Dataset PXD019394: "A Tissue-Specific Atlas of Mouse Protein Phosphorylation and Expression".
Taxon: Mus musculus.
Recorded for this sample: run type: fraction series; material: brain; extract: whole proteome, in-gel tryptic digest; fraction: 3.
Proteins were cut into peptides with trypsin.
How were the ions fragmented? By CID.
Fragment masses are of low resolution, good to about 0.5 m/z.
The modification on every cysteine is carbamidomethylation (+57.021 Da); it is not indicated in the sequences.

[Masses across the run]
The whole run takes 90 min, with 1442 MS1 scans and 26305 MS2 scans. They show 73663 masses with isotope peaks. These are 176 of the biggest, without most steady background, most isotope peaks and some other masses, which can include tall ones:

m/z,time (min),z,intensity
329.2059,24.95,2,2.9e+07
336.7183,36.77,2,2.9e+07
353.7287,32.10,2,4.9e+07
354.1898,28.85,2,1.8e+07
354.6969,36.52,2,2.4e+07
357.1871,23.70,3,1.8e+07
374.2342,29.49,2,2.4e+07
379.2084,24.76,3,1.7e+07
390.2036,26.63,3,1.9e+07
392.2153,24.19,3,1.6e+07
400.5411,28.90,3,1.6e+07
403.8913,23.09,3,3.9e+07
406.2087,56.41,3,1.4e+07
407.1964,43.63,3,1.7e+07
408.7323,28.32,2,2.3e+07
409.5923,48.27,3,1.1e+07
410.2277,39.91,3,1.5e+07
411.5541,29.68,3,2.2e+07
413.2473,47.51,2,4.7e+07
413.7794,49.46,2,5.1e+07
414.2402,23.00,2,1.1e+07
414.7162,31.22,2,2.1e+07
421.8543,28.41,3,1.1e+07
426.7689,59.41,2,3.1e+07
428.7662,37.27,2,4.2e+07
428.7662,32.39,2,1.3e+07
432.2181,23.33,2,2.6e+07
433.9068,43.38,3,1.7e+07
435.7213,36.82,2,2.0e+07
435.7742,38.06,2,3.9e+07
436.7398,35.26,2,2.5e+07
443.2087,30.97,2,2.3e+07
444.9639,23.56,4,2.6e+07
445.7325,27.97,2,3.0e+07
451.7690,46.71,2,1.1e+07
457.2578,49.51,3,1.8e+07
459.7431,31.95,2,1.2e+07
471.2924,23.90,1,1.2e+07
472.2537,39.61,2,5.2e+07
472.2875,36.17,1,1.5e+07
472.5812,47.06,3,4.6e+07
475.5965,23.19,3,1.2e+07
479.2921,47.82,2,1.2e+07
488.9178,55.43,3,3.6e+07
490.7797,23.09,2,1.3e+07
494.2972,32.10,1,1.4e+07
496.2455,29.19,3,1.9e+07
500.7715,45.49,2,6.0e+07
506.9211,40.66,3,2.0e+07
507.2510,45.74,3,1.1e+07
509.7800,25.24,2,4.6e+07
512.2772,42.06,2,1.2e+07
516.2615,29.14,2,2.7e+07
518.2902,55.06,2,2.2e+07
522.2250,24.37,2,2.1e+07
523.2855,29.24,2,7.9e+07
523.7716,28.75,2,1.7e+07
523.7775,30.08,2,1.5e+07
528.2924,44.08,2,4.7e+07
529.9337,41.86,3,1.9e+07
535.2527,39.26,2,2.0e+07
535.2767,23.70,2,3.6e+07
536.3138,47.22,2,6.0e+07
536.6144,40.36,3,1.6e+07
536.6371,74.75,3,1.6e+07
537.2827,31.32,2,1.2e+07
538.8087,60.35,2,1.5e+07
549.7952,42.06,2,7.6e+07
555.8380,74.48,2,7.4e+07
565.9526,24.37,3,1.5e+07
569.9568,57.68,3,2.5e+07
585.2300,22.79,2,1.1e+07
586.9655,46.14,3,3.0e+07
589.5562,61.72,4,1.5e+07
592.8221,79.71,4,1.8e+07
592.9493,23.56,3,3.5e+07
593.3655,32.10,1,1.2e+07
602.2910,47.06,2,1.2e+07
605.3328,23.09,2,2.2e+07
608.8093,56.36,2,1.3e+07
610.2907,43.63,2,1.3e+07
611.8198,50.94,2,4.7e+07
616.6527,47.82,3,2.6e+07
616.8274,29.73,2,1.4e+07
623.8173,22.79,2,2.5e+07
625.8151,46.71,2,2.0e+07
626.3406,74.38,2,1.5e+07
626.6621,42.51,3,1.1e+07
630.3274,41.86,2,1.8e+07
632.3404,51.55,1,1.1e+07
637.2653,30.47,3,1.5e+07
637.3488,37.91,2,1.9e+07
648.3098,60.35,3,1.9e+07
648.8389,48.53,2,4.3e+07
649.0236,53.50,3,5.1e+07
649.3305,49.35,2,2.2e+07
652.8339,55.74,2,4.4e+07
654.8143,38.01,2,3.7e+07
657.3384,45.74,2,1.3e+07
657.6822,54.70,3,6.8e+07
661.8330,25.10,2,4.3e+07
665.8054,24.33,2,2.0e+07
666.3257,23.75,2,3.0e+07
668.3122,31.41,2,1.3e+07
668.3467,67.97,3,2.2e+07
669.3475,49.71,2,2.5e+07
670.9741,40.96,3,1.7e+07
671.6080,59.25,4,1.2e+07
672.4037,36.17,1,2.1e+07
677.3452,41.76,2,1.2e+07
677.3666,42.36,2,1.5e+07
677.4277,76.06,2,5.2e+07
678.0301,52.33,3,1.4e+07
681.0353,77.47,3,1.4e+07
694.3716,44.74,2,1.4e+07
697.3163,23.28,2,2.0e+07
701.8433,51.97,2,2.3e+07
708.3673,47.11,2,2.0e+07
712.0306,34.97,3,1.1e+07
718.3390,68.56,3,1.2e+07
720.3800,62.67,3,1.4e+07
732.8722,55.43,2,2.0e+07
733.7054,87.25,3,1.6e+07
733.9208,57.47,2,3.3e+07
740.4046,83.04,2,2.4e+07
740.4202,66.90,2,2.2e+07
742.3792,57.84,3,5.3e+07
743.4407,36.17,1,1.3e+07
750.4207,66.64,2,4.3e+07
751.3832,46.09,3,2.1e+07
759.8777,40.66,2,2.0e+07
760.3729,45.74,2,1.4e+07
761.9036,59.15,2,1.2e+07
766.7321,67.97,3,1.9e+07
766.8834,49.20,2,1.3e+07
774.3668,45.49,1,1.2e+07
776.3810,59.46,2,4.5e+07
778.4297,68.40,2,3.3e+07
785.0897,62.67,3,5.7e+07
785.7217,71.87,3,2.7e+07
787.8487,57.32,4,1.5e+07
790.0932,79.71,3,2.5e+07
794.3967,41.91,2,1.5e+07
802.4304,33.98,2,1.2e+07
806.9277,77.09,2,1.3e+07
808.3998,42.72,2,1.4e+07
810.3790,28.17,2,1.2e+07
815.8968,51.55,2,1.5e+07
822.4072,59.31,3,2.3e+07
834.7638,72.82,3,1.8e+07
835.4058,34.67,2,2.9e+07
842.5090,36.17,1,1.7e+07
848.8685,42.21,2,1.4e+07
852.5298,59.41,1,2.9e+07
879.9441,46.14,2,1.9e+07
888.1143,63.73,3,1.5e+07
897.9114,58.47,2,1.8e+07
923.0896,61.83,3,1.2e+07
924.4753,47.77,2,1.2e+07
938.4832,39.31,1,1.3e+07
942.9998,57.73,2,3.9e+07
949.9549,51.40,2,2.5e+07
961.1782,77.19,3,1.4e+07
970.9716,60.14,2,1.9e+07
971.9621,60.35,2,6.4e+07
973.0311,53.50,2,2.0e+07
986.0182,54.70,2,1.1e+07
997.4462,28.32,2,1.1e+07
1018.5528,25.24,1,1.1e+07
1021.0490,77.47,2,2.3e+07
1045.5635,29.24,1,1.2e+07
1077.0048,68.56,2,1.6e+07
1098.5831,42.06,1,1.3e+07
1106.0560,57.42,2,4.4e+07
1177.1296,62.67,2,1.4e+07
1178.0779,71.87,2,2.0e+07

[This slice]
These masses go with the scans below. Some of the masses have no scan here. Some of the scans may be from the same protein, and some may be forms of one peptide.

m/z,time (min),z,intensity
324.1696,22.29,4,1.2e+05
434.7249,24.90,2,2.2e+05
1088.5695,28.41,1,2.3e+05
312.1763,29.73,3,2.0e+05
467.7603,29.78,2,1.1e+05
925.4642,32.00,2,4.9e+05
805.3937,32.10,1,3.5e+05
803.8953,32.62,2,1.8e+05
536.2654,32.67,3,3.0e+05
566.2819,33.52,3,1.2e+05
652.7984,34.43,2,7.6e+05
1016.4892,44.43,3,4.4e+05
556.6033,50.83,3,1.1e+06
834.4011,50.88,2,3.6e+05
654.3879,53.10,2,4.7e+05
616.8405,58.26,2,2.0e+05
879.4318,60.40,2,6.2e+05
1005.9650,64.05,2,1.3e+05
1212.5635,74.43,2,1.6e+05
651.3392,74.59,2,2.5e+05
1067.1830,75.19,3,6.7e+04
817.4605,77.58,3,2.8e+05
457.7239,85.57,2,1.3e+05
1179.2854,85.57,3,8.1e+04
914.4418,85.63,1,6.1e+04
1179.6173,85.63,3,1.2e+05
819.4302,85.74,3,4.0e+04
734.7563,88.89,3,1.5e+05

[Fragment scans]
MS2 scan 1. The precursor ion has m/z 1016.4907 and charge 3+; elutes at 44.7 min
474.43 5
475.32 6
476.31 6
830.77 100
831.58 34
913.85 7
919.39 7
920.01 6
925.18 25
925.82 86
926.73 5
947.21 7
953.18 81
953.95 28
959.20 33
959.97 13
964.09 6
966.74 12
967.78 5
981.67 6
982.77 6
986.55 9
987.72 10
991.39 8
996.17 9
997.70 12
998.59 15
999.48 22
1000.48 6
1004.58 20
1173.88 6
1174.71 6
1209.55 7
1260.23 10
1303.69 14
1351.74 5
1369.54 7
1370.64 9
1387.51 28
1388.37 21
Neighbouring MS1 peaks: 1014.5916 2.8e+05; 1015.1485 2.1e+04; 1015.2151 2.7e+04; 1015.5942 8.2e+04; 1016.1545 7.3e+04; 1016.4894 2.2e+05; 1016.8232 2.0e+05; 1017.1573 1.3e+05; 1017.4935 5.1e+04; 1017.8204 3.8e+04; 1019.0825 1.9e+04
Possible sequences:
* ATTPASTANSDVSAIPPDTPSKEDN[+0.9840]EGFVK, 0.45
Source protein: C-Jun-amino-terminal kinase-interacting protein 4 (Spag9, Q58A65), if the peptide is right
Peak labels:
mz,ion
1351.74,y12
830.77,y15^2
966.74,y18^2
1173.88,y22^2
1209.55,y23^2
1260.23,y24^2
1303.69,y25^2
925.82,y27^3
959.20,y28^3
991.39,b21^2
913.85,y17-H2O^2
999.48,b11-H2O
1370.64,b15-NH3
1387.51,y27^2 or b15

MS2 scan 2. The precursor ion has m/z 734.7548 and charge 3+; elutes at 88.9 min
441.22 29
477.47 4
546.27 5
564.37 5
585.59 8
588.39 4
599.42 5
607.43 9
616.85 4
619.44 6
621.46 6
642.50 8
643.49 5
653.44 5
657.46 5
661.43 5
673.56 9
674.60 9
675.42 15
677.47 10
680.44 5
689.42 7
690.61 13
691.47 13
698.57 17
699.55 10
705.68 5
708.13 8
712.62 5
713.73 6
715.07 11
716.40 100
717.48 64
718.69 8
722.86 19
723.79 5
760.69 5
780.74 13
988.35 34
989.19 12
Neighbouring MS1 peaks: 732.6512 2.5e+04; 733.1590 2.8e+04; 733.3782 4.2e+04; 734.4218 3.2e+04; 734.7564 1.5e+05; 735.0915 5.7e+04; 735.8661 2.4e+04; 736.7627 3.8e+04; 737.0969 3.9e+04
Possible sequences: no reliable match

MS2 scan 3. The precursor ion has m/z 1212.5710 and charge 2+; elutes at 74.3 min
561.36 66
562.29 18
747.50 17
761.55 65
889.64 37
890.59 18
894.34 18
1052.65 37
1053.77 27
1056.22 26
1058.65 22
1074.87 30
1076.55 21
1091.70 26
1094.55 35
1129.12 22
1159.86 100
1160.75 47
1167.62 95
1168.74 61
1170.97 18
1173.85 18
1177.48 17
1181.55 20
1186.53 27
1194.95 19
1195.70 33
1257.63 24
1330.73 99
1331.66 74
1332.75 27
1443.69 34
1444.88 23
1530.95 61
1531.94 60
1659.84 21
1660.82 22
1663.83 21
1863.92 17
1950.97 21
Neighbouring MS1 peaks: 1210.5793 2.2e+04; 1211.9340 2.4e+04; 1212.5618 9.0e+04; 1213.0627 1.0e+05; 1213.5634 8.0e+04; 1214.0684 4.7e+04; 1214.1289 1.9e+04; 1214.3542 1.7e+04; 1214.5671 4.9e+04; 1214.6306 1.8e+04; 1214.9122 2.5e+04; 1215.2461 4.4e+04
Possible sequences:
* ELACQYESLYDYQSLSWIR, 0.90
Source protein: Dedicator of cytokinesis protein 3 (Dock3, Q8CIQ7)
Peak labels:
mz,ion
561.36,y4
761.55,y6
889.64,y7
1052.65,y8
1167.62,y9
1330.73,y10
1443.69,y11
1530.95,y12
1659.84,y13
1056.22,y16^2
1091.70,y17^2
894.34,b7
1094.55,b9
1257.63,b10
1663.83,b13
1863.92,b15
747.50,b6-H2O
1076.55,b9-H2O
1950.97,y15 or b16
562.29,y4 iso1
890.59,y7 iso1
1053.77,y8 iso1
1168.74,y9 iso1
1331.66,y10 iso1
1444.88,y11 iso1
1531.94,y12 iso1
1660.82,y13 iso1

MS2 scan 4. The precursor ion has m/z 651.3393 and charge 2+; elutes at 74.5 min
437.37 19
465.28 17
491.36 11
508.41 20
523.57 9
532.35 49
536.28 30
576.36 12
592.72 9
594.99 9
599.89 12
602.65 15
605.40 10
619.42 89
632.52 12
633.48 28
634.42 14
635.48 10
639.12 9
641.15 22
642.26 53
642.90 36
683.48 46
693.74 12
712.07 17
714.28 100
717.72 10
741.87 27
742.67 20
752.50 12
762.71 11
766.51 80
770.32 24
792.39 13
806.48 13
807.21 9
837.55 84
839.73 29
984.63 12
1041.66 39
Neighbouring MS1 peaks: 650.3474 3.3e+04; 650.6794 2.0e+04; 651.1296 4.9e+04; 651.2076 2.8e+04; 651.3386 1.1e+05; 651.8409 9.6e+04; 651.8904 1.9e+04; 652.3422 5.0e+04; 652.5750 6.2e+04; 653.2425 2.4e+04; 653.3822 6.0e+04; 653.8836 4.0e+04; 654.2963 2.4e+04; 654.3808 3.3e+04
Possible sequences:
* LFGFAFSPLM[+15.9949]R, 0.99
Source protein: Dedicator of cytokinesis protein 3 (Dock3, Q8CIQ7)
Peak labels:
mz,ion
532.35,y4
619.42,y5
766.51,y6
837.55,y7
984.63,y8
1041.66,y9
594.99,y10^2
465.28,b4
536.28,b5
683.48,b6
752.50,b7-H2O
437.37,a4
508.41,a5
642.26,prec-H2O^2

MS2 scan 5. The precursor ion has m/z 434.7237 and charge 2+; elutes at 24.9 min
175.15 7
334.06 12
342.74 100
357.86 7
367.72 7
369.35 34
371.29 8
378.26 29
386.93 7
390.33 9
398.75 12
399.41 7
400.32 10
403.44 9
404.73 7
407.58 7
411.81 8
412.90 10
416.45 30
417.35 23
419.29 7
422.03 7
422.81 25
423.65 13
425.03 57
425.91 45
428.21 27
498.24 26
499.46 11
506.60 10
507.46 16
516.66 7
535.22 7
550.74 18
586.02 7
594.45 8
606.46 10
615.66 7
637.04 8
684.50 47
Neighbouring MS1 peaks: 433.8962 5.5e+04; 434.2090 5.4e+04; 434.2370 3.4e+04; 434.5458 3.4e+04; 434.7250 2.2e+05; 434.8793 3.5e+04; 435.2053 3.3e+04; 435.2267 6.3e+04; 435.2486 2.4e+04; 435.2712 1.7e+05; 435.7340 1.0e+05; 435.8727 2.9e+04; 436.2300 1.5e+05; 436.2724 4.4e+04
Possible sequences:
* LAWEHGR, 0.99
Source protein: Dedicator of cytokinesis protein 3 (Dock3, Q8CIQ7)
Peak labels:
mz,ion
175.15,y1
369.35,y3
498.24,y4
684.50,y5
342.74,y5^2
378.26,y6^2
371.29,b3

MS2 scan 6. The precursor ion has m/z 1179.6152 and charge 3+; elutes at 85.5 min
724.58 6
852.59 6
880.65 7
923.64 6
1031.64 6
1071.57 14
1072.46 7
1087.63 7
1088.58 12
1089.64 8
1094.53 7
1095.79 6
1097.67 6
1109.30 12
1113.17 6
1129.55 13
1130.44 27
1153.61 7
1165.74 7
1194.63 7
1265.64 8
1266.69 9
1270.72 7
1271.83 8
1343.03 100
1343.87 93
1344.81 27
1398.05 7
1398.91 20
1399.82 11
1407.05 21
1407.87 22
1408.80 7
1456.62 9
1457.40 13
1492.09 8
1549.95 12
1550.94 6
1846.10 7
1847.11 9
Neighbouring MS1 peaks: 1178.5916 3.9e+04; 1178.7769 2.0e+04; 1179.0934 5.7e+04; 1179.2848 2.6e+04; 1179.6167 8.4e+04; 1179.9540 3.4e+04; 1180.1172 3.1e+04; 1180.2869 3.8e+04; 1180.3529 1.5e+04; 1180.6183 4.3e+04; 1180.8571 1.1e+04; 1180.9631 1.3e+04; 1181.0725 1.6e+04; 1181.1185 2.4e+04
Possible sequences:
* VIIIDAVQPGNILDSFTVCN[+0.9840]SHVLCIASVPGAR, 0.40
* VIIIDAVQPGN[+0.9840]ILDSFTVCNSHVLCIASVPGAR, 0.05
Source protein: C-Jun-amino-terminal kinase-interacting protein 4 (Spag9, Q58A65), if the peptide is right
Peak labels for the leading candidate:
mz,ion
1343.03,y25^2
1407.05,y26^2
1456.62,y27^2
1492.09,y28^2
1549.95,y29^2
1071.57,y30^3
1109.30,y31^3
724.58,b7
852.59,b8
1129.55,b21^2

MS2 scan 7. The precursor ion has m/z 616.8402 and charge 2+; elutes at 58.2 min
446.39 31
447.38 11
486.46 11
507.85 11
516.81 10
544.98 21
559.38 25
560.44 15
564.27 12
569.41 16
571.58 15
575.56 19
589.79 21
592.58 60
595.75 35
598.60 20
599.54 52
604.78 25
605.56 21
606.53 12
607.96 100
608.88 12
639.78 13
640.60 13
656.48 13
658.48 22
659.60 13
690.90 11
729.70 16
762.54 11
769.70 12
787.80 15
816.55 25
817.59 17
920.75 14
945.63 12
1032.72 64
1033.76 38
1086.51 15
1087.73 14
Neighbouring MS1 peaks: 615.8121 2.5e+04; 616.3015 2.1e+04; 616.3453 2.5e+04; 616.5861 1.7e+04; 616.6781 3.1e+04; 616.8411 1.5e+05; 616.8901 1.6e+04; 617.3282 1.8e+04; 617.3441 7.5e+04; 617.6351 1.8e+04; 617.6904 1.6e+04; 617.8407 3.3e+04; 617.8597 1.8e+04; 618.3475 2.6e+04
Possible sequences:
* SLSESAVLDAIK, 0.99
Source protein: Dedicator of cytokinesis protein 3 (Dock3, Q8CIQ7)
Peak labels:
mz,ion
446.39,y4
559.38,y5
658.48,y6
729.70,y7
816.55,y8
945.63,y9
1032.72,y10
575.56,b6
1086.51,b11
486.46,b5-H2O
656.48,b7-H2O
607.96,prec-H2O^2
447.38,y4 iso1
817.59,y8 iso1
1033.76,y10 iso1

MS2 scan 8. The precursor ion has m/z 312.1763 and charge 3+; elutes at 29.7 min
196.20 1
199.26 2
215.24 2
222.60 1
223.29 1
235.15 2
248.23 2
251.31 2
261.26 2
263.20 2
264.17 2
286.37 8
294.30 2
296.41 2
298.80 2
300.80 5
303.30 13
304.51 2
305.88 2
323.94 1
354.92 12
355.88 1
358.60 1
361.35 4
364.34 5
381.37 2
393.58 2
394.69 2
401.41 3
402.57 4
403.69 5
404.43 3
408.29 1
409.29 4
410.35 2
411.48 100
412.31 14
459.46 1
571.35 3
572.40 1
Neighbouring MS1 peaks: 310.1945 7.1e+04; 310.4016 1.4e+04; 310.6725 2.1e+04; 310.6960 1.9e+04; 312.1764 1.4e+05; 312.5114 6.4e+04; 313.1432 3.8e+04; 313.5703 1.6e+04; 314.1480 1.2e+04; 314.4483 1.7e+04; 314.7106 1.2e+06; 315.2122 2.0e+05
Possible sequences:
* IIHYFNK, 0.99
Source protein: Dedicator of cytokinesis protein 3 (Dock3, Q8CIQ7)
Peak labels:
mz,ion
571.35,y4
286.37,y4^2
354.92,y5^2
411.48,y6^2
364.34,b3
199.26,a2
572.40,y4 iso1

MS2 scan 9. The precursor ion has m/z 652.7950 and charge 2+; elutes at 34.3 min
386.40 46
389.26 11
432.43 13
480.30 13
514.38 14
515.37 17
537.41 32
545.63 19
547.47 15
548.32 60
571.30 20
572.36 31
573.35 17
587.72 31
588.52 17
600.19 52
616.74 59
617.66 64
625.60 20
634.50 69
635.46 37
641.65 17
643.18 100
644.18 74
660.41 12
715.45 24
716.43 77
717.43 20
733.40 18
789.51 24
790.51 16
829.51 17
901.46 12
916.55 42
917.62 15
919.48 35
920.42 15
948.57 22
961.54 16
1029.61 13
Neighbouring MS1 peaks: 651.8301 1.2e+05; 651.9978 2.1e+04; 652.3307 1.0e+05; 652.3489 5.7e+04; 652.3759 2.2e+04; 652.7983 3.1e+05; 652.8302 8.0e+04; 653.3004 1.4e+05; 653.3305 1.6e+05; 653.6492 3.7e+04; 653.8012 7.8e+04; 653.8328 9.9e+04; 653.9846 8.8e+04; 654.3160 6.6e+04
Possible sequences:
* DCISLGSGEPNR, 0.90
Source protein: Dedicator of cytokinesis protein 3 (Dock3, Q8CIQ7)
Peak labels:
mz,ion
386.40,y3
515.37,y4
572.36,y5
716.43,y7
829.51,y8
916.55,y9
1029.61,y10
389.26,b3
733.40,b7
919.48,b9
571.30,b5-H2O
715.45,b7-H2O
901.46,b9-H2O
717.43,y7 iso1
917.62,y9 iso1
920.42,b9 iso1

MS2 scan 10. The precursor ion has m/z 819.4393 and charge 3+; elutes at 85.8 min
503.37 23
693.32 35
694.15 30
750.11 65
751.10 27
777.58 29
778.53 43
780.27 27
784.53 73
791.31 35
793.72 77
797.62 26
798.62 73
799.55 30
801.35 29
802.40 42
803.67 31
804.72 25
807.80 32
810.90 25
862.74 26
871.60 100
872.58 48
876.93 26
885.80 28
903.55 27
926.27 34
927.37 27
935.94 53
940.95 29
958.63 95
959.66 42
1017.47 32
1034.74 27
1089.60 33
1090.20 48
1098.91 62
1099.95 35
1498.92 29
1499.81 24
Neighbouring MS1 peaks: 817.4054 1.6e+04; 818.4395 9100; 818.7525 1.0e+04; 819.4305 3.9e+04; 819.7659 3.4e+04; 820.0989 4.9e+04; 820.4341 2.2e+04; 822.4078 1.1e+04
Possible sequences:
* LM[+15.9949]EQLVDILDAQLQELKPSEK, 0.60
Source protein: Adhesion G protein-coupled receptor L2 (Adgrl2, Q8JZZ7), if the peptide is right
Peak labels:
mz,ion
1098.91,y19^2
797.62,y14-H2O^2
926.27,b16-H2O^2
693.32,y12^2 or b12^2
750.11,y13^2 or b13^2
958.63,y8 or b8
1498.92,y13 or b13

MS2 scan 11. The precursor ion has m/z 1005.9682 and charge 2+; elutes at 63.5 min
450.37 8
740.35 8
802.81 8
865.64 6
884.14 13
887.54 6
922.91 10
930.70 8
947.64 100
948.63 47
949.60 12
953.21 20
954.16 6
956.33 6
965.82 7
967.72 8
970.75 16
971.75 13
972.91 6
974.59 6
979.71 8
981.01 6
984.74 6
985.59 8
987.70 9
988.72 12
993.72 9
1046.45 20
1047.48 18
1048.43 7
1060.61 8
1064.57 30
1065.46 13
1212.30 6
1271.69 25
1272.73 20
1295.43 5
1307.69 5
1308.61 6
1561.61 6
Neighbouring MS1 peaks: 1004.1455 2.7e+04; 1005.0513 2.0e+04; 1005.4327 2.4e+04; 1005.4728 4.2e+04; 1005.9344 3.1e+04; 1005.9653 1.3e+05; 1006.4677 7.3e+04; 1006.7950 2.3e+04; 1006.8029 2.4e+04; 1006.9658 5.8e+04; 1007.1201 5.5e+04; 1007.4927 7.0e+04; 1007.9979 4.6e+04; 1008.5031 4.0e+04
Possible sequences:
* EDYN[+0.9840]GCPNIPSSLIFQR, 0.85
Source protein: Dedicator of cytokinesis protein 3 (Dock3, Q8CIQ7)
Peak labels:
mz,ion
450.37,y3
947.64,y8
1060.61,y9
1271.69,y11
802.81,y14^2
884.14,y15^2
740.35,b6
1064.57,b9
1561.61,b14
930.70,y8-NH3
1046.45,b9-H2O
1307.69,a12
948.63,y8 iso1
1065.46,b9 iso1
1272.73,y11 iso1

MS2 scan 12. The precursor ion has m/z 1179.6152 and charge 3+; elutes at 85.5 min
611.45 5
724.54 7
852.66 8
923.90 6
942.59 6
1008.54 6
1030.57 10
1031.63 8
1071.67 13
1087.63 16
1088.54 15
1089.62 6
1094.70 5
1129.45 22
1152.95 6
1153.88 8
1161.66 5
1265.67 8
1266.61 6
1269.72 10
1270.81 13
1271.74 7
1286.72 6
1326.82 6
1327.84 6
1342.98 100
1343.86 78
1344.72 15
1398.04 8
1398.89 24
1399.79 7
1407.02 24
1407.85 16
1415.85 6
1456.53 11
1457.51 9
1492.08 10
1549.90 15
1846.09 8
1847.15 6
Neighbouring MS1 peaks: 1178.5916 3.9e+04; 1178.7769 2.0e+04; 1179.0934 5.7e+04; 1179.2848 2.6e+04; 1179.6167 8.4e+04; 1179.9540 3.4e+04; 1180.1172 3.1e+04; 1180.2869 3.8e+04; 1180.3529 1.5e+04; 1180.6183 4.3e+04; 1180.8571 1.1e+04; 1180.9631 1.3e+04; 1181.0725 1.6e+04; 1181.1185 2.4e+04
Possible sequences:
* VIIIDAVQPGNILDSFTVCN[+0.9840]SHVLCIASVPGAR, 0.40
Source protein: C-Jun-amino-terminal kinase-interacting protein 4 (Spag9, Q58A65), if the peptide is right
Peak labels:
mz,ion
1152.95,y21^2
1342.98,y25^2
1407.02,y26^2
1456.53,y27^2
1492.08,y28^2
1549.90,y29^2
1071.67,y30^3
724.54,b7
852.66,b8
1129.45,b21^2
1398.04,y26-H2O^2

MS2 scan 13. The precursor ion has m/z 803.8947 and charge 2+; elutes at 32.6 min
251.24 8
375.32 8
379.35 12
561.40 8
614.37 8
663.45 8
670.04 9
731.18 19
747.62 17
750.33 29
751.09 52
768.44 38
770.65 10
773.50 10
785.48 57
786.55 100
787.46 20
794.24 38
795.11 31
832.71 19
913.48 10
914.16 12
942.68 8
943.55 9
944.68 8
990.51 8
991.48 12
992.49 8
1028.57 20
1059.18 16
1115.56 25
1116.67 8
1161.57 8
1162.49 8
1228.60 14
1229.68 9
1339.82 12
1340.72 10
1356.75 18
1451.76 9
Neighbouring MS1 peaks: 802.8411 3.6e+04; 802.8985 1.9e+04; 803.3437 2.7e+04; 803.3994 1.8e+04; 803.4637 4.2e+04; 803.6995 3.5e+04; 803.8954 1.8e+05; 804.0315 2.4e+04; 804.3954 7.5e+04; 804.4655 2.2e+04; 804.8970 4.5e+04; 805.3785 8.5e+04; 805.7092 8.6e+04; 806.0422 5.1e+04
Possible sequences:
* LHQLSGSDQLEATAH, 0.90
Source protein: C-Jun-amino-terminal kinase-interacting protein 4 (Spag9, Q58A65)
Peak labels:
mz,ion
1028.57,y10
1115.56,y11
1228.60,y12
1356.75,y13
747.62,y14^2
251.24,b2
379.35,b3
1451.76,b14
670.04,y13-H2O^2
561.40,b5-H2O
1116.67,y11 iso1
1229.68,y12 iso1

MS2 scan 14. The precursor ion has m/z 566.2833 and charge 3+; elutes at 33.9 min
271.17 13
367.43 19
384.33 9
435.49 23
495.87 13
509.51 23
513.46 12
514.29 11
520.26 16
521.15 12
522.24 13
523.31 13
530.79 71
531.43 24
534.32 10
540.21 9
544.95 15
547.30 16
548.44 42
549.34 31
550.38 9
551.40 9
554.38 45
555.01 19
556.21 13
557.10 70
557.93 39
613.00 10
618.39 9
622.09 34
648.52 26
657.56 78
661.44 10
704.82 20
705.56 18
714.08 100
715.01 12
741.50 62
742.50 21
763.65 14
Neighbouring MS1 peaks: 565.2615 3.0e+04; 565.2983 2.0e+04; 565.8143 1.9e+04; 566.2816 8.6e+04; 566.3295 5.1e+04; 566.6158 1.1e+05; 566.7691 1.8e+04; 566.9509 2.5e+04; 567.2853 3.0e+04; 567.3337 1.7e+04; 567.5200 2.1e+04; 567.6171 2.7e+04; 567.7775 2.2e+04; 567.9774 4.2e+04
Possible sequences:
* GNVLASHSPM[+15.9949]SPENIK, 0.90
Source protein: Dedicator of cytokinesis protein 3 (Dock3, Q8CIQ7)
Peak labels:
mz,ion
622.09,y11^2
657.56,y12^2
714.08,y13^2
763.65,y14^2
271.17,b3
661.44,b7-H2O
509.51,y14^3 or y9^2

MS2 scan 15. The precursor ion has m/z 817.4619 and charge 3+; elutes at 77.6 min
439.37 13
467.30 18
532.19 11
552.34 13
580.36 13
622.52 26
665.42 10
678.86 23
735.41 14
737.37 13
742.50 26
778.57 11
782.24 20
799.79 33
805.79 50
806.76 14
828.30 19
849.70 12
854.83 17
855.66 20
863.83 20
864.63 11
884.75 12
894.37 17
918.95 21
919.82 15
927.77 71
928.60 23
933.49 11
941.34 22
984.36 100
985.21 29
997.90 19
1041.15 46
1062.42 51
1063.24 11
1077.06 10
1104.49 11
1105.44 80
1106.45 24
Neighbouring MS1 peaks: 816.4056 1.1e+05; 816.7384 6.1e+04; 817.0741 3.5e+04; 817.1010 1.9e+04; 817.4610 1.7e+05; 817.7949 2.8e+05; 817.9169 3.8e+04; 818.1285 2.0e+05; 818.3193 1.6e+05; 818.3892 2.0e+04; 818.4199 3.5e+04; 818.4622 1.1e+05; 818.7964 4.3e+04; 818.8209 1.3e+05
Possible sequences:
* QLEILQQQLLHEQALLLEYK, 0.99
Source protein: non-specific serine/threonine protein kinase (Tnik, B2RQ80)
Peak labels:
mz,ion
439.37,y3
552.34,y4
665.42,y5
778.57,y6
849.70,y7
622.52,y10^2
678.86,y11^2
735.41,y12^2
799.79,y13^2
863.83,y14^2
927.77,y15^2
984.36,y16^2
1105.44,y18^2
467.30,b4-NH3
580.36,b5-NH3
737.37,b12^2 or y18^3

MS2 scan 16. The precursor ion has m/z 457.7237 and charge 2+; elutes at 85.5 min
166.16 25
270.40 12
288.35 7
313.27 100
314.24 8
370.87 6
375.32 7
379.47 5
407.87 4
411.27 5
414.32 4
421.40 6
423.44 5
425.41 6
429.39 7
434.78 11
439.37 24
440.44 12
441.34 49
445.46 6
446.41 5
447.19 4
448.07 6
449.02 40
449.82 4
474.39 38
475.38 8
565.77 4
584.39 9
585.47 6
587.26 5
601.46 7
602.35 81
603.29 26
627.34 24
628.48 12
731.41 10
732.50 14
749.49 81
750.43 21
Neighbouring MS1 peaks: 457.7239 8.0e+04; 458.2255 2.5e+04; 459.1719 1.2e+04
Possible sequences:
* SSIWQFF, 0.98
Source protein: C-Jun-amino-terminal kinase-interacting protein 4 (Spag9, Q58A65)
Peak labels:
mz,ion
166.16,y1
313.27,y2
441.34,y3
627.34,y4
288.35,b3
474.39,b4
602.35,b5
749.49,b6
270.40,b3-H2O
584.39,b5-H2O
731.41,b6-H2O
732.50,b6-NH3
449.02,prec-H2O^2
475.38,b4 iso1
603.29,b5 iso1
628.48,y4 iso1
750.43,b6 iso1

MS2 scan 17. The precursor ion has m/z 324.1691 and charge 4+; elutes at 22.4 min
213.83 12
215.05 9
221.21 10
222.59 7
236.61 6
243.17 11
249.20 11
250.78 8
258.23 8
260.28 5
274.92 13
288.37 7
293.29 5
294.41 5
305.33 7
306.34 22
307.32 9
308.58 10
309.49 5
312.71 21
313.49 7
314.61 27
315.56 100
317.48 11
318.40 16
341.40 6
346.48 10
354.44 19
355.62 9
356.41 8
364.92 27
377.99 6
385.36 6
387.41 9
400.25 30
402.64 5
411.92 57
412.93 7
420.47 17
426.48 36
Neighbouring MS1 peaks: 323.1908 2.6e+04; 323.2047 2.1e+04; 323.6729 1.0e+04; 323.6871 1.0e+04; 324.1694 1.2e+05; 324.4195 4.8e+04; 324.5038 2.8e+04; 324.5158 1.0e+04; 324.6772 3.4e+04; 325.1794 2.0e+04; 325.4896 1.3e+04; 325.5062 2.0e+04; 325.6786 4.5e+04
Possible sequences:
* DHSPQLDVNLR, 0.90
Source protein: Actin filament-associated protein 1-like 2 (Afap1l2, Q5DTU0)
Peak labels: nothing assigned

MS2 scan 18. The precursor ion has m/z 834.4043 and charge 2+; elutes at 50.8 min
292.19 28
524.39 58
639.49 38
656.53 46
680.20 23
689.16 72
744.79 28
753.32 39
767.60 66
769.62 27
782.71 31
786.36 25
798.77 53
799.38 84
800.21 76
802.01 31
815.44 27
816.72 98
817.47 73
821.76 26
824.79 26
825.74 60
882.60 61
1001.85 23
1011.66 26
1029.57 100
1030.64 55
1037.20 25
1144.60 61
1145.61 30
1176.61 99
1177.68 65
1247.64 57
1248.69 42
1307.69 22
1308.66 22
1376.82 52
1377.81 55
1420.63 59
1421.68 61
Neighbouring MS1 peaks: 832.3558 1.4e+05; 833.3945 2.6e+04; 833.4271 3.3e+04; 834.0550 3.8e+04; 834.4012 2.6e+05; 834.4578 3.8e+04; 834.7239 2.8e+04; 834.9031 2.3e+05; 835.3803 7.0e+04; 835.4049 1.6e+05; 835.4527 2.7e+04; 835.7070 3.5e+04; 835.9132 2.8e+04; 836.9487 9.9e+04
Possible sequences:
* YQEAFFDKDYITK, 0.99
Source protein: Dedicator of cytokinesis protein 3 (Dock3, Q8CIQ7)
Peak labels:
mz,ion
524.39,y4
767.60,y6
882.60,y7
1176.61,y9
1247.64,y10
1376.82,y11
689.16,y11^2
753.32,y12^2
292.19,b2
786.36,b6
1144.60,b9
1307.69,b10
1420.63,b11
680.20,y11-H2O^2
639.49,y5 or b5
1011.66,y8-H2O or b8-H2O
1029.57,y8 or b8
825.74,prec-H2O^2
1145.61,b9 iso1
1177.68,y9 iso1
1248.69,y10 iso1
1308.66,b10 iso1
1377.81,y11 iso1
1421.68,b11 iso1

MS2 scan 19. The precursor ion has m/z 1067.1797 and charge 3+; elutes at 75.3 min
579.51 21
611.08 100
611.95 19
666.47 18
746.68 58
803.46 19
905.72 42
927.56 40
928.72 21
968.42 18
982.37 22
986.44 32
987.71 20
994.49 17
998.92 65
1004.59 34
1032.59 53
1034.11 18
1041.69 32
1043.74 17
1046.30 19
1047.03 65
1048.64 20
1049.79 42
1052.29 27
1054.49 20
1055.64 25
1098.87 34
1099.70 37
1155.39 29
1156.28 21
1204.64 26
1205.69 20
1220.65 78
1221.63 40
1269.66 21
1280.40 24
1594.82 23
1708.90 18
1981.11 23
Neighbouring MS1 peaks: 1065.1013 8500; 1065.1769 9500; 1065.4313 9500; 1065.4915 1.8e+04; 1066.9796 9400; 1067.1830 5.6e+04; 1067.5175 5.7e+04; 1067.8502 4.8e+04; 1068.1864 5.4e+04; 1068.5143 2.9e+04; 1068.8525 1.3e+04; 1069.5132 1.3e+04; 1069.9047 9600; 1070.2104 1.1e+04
Possible sequences:
* GGTSPYNTLIAESVGFNPSSPPVFNSPGSYR, 0.90
Source protein: Adhesion G protein-coupled receptor L1 (Adgrl1, Q80TR1)
Peak labels:
mz,ion
579.51,y5
666.47,y6
927.56,y8
1220.65,y11
611.08,y11^2
746.68,y14^2
803.46,y15^2
905.72,y17^2
998.92,y19^2
1098.87,y21^2
1155.39,y22^2
1004.59,b10
1204.64,b12
1594.82,b16
1708.90,b17
986.44,b10-H2O
1054.49,y20-NH3^2 or y20-H2O^2
928.72,y8 iso1
1205.69,b12 iso1
1221.63,y11 iso1

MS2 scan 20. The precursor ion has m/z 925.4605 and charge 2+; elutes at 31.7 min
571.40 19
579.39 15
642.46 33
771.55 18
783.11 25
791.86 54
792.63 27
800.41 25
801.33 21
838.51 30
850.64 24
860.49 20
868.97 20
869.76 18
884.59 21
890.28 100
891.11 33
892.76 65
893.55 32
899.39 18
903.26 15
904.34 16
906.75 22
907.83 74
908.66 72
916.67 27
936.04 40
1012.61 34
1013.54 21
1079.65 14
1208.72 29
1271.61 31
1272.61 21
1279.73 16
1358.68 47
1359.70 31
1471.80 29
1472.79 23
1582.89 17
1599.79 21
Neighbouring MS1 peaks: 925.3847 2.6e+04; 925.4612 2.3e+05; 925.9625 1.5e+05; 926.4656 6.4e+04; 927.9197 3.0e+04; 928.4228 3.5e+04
Compared with scan 13, the neutral mass is about 243.13 Da heavier. Moved by the same mass, divided by the ion's charge: scan 13's y10 to 1271.61 (y12 here), y11 to 1358.68 (y13 here), y12 to 1471.80 (y14 here), y13 to 1599.79 (y15 here), y14^2 to 868.97 (y16^2 here).
Possible sequences:
* LHQLSGSDQLEATAHSR, 0.99
Source protein: C-Jun-amino-terminal kinase-interacting protein 4 (Spag9, Q58A65)
Peak labels:
mz,ion
571.40,y5
642.46,y6
771.55,y7
884.59,y8
1012.61,y9
1271.61,y12
1358.68,y13
1471.80,y14
1599.79,y15
800.41,y15^2
868.97,y16^2
579.39,b5
838.51,b8
1079.65,b10
1208.72,b11
1279.73,b12
1582.89,y15-NH3
916.67,prec-H2O^2
1013.54,y9 iso1
1272.61,y12 iso1
1359.70,y13 iso1
1472.79,y14 iso1

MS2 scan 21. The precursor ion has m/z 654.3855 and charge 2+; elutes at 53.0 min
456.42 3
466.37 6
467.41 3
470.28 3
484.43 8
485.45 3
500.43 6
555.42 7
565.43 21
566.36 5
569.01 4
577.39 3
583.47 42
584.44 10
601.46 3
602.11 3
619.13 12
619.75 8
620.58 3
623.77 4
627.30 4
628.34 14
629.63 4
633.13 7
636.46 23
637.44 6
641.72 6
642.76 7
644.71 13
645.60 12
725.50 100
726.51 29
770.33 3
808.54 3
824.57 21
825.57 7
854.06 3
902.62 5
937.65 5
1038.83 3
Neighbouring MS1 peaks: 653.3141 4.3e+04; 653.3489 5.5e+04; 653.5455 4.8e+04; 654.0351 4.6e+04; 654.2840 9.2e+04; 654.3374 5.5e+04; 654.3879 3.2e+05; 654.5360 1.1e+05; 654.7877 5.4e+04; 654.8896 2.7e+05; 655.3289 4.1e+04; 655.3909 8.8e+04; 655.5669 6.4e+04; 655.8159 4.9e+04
Possible sequences:
* LGVTLVPQPEVR, 0.99
Source protein: Dedicator of cytokinesis protein 3 (Dock3, Q8CIQ7)
Peak labels:
mz,ion
500.43,y4
628.34,y5
725.50,y6
824.57,y7
937.65,y8
1038.83,y9
484.43,b5
583.47,b6
808.54,b8
466.37,b5-H2O
565.43,b6-H2O
456.42,a5
485.45,b5 iso1
566.36,b6-H2O iso1
584.44,b6 iso1
726.51,y6 iso1
825.57,y7 iso1

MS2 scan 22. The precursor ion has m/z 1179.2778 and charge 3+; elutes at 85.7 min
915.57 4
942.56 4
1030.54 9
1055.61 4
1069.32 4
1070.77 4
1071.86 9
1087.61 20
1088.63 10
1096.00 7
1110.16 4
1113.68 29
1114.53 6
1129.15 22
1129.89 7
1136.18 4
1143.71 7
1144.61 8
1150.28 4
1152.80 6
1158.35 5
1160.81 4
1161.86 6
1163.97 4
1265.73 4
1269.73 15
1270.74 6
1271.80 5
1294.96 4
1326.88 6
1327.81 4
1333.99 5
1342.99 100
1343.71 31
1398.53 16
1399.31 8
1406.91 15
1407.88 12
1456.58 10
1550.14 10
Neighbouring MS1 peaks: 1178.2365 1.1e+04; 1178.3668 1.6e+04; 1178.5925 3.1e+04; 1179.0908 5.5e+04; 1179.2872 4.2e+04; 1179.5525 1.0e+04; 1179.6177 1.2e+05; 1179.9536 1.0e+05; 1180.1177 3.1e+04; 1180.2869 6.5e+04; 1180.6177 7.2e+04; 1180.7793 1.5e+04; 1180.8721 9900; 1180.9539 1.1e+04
Possible sequences:
* VIIIDAVQPGNILDSFTVCNSHVLCIASVPGAR, 0.60
Source protein: C-Jun-amino-terminal kinase-interacting protein 4 (Spag9, Q58A65), if the peptide is right
Peak labels:
mz,ion
1265.73,y23^2
1342.99,y25^2
1406.91,y26^2
1456.58,y27^2
1129.15,b21^2

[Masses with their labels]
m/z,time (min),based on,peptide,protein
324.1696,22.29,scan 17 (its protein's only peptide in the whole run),DHSPQLDVNLR,Afap1l2 (rests on one peptide)
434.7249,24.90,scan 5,LAWEHGR,Dock3
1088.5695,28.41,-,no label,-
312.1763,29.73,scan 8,IIHYFNK,Dock3
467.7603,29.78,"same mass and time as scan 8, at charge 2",IIHYFNK,Dock3
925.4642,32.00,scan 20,LHQLSGSDQLEATAHSR,Spag9
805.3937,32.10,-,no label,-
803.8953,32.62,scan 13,LHQLSGSDQLEATAH,Spag9
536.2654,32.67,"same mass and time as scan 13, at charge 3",LHQLSGSDQLEATAH,Spag9
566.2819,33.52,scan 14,GNVLASHSPM[+15.9949]SPENIK,Dock3
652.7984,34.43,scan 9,DCISLGSGEPNR,Dock3
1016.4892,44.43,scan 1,ATTPASTANSDVSAIPPDTPSKEDN[+0.9840]EGFVK (only a guess),"Spag9, if the peptide is right"
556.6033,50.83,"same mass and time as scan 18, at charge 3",YQEAFFDKDYITK,Dock3
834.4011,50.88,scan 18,YQEAFFDKDYITK,Dock3
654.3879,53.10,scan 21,LGVTLVPQPEVR,Dock3
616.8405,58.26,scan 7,SLSESAVLDAIK,Dock3
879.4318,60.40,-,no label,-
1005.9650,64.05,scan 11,EDYN[+0.9840]GCPNIPSSLIFQR,Dock3
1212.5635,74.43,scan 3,ELACQYESLYDYQSLSWIR,Dock3
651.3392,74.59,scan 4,LFGFAFSPLM[+15.9949]R,Dock3
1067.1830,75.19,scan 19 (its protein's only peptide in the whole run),GGTSPYNTLIAESVGFNPSSPPVFNSPGSYR,Adgrl1 (rests on one peptide)
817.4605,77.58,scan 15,QLEILQQQLLHEQALLLEYK,Tnik
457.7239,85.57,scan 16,SSIWQFF,Spag9
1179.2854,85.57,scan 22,VIIIDAVQPGNILDSFTVCNSHVLCIASVPGAR (uncertain),"Spag9, if the peptide is right"
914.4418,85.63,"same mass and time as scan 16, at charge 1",SSIWQFF,Spag9
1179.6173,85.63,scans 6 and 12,VIIIDAVQPGNILDSFTVCN[+0.9840]SHVLCIASVPGAR (only a guess),"Spag9, if the peptide is right"
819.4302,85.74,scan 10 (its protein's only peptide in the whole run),LM[+15.9949]EQLVDILDAQLQELKPSEK (uncertain),"Adgrl2, if the peptide is right (rests on one peptide)"
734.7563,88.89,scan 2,no label,-

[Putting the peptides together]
- Scans 3, 4, 5, 7, 8, 9, 11, 14, 18 and 21: 10 peptides of Dedicator of cytokinesis protein 3 (Dock3, Q8CIQ7). These scans cover residues 460-471, 522-532, 570-586, 1097-1108, 1294-1300, 1313-1331, 1556-1568, 1645-1660, 1935-1946 and 2018-2024 of its 2027 residues.
- Scans 13, 16 and 20: 3 peptides of C-Jun-amino-terminal kinase-interacting protein 4 (Spag9, Q58A65). These scans cover residues 179-195 and 550-556 of its 1321 residues. Scans 1, 6, 12 and 22 may belong here too.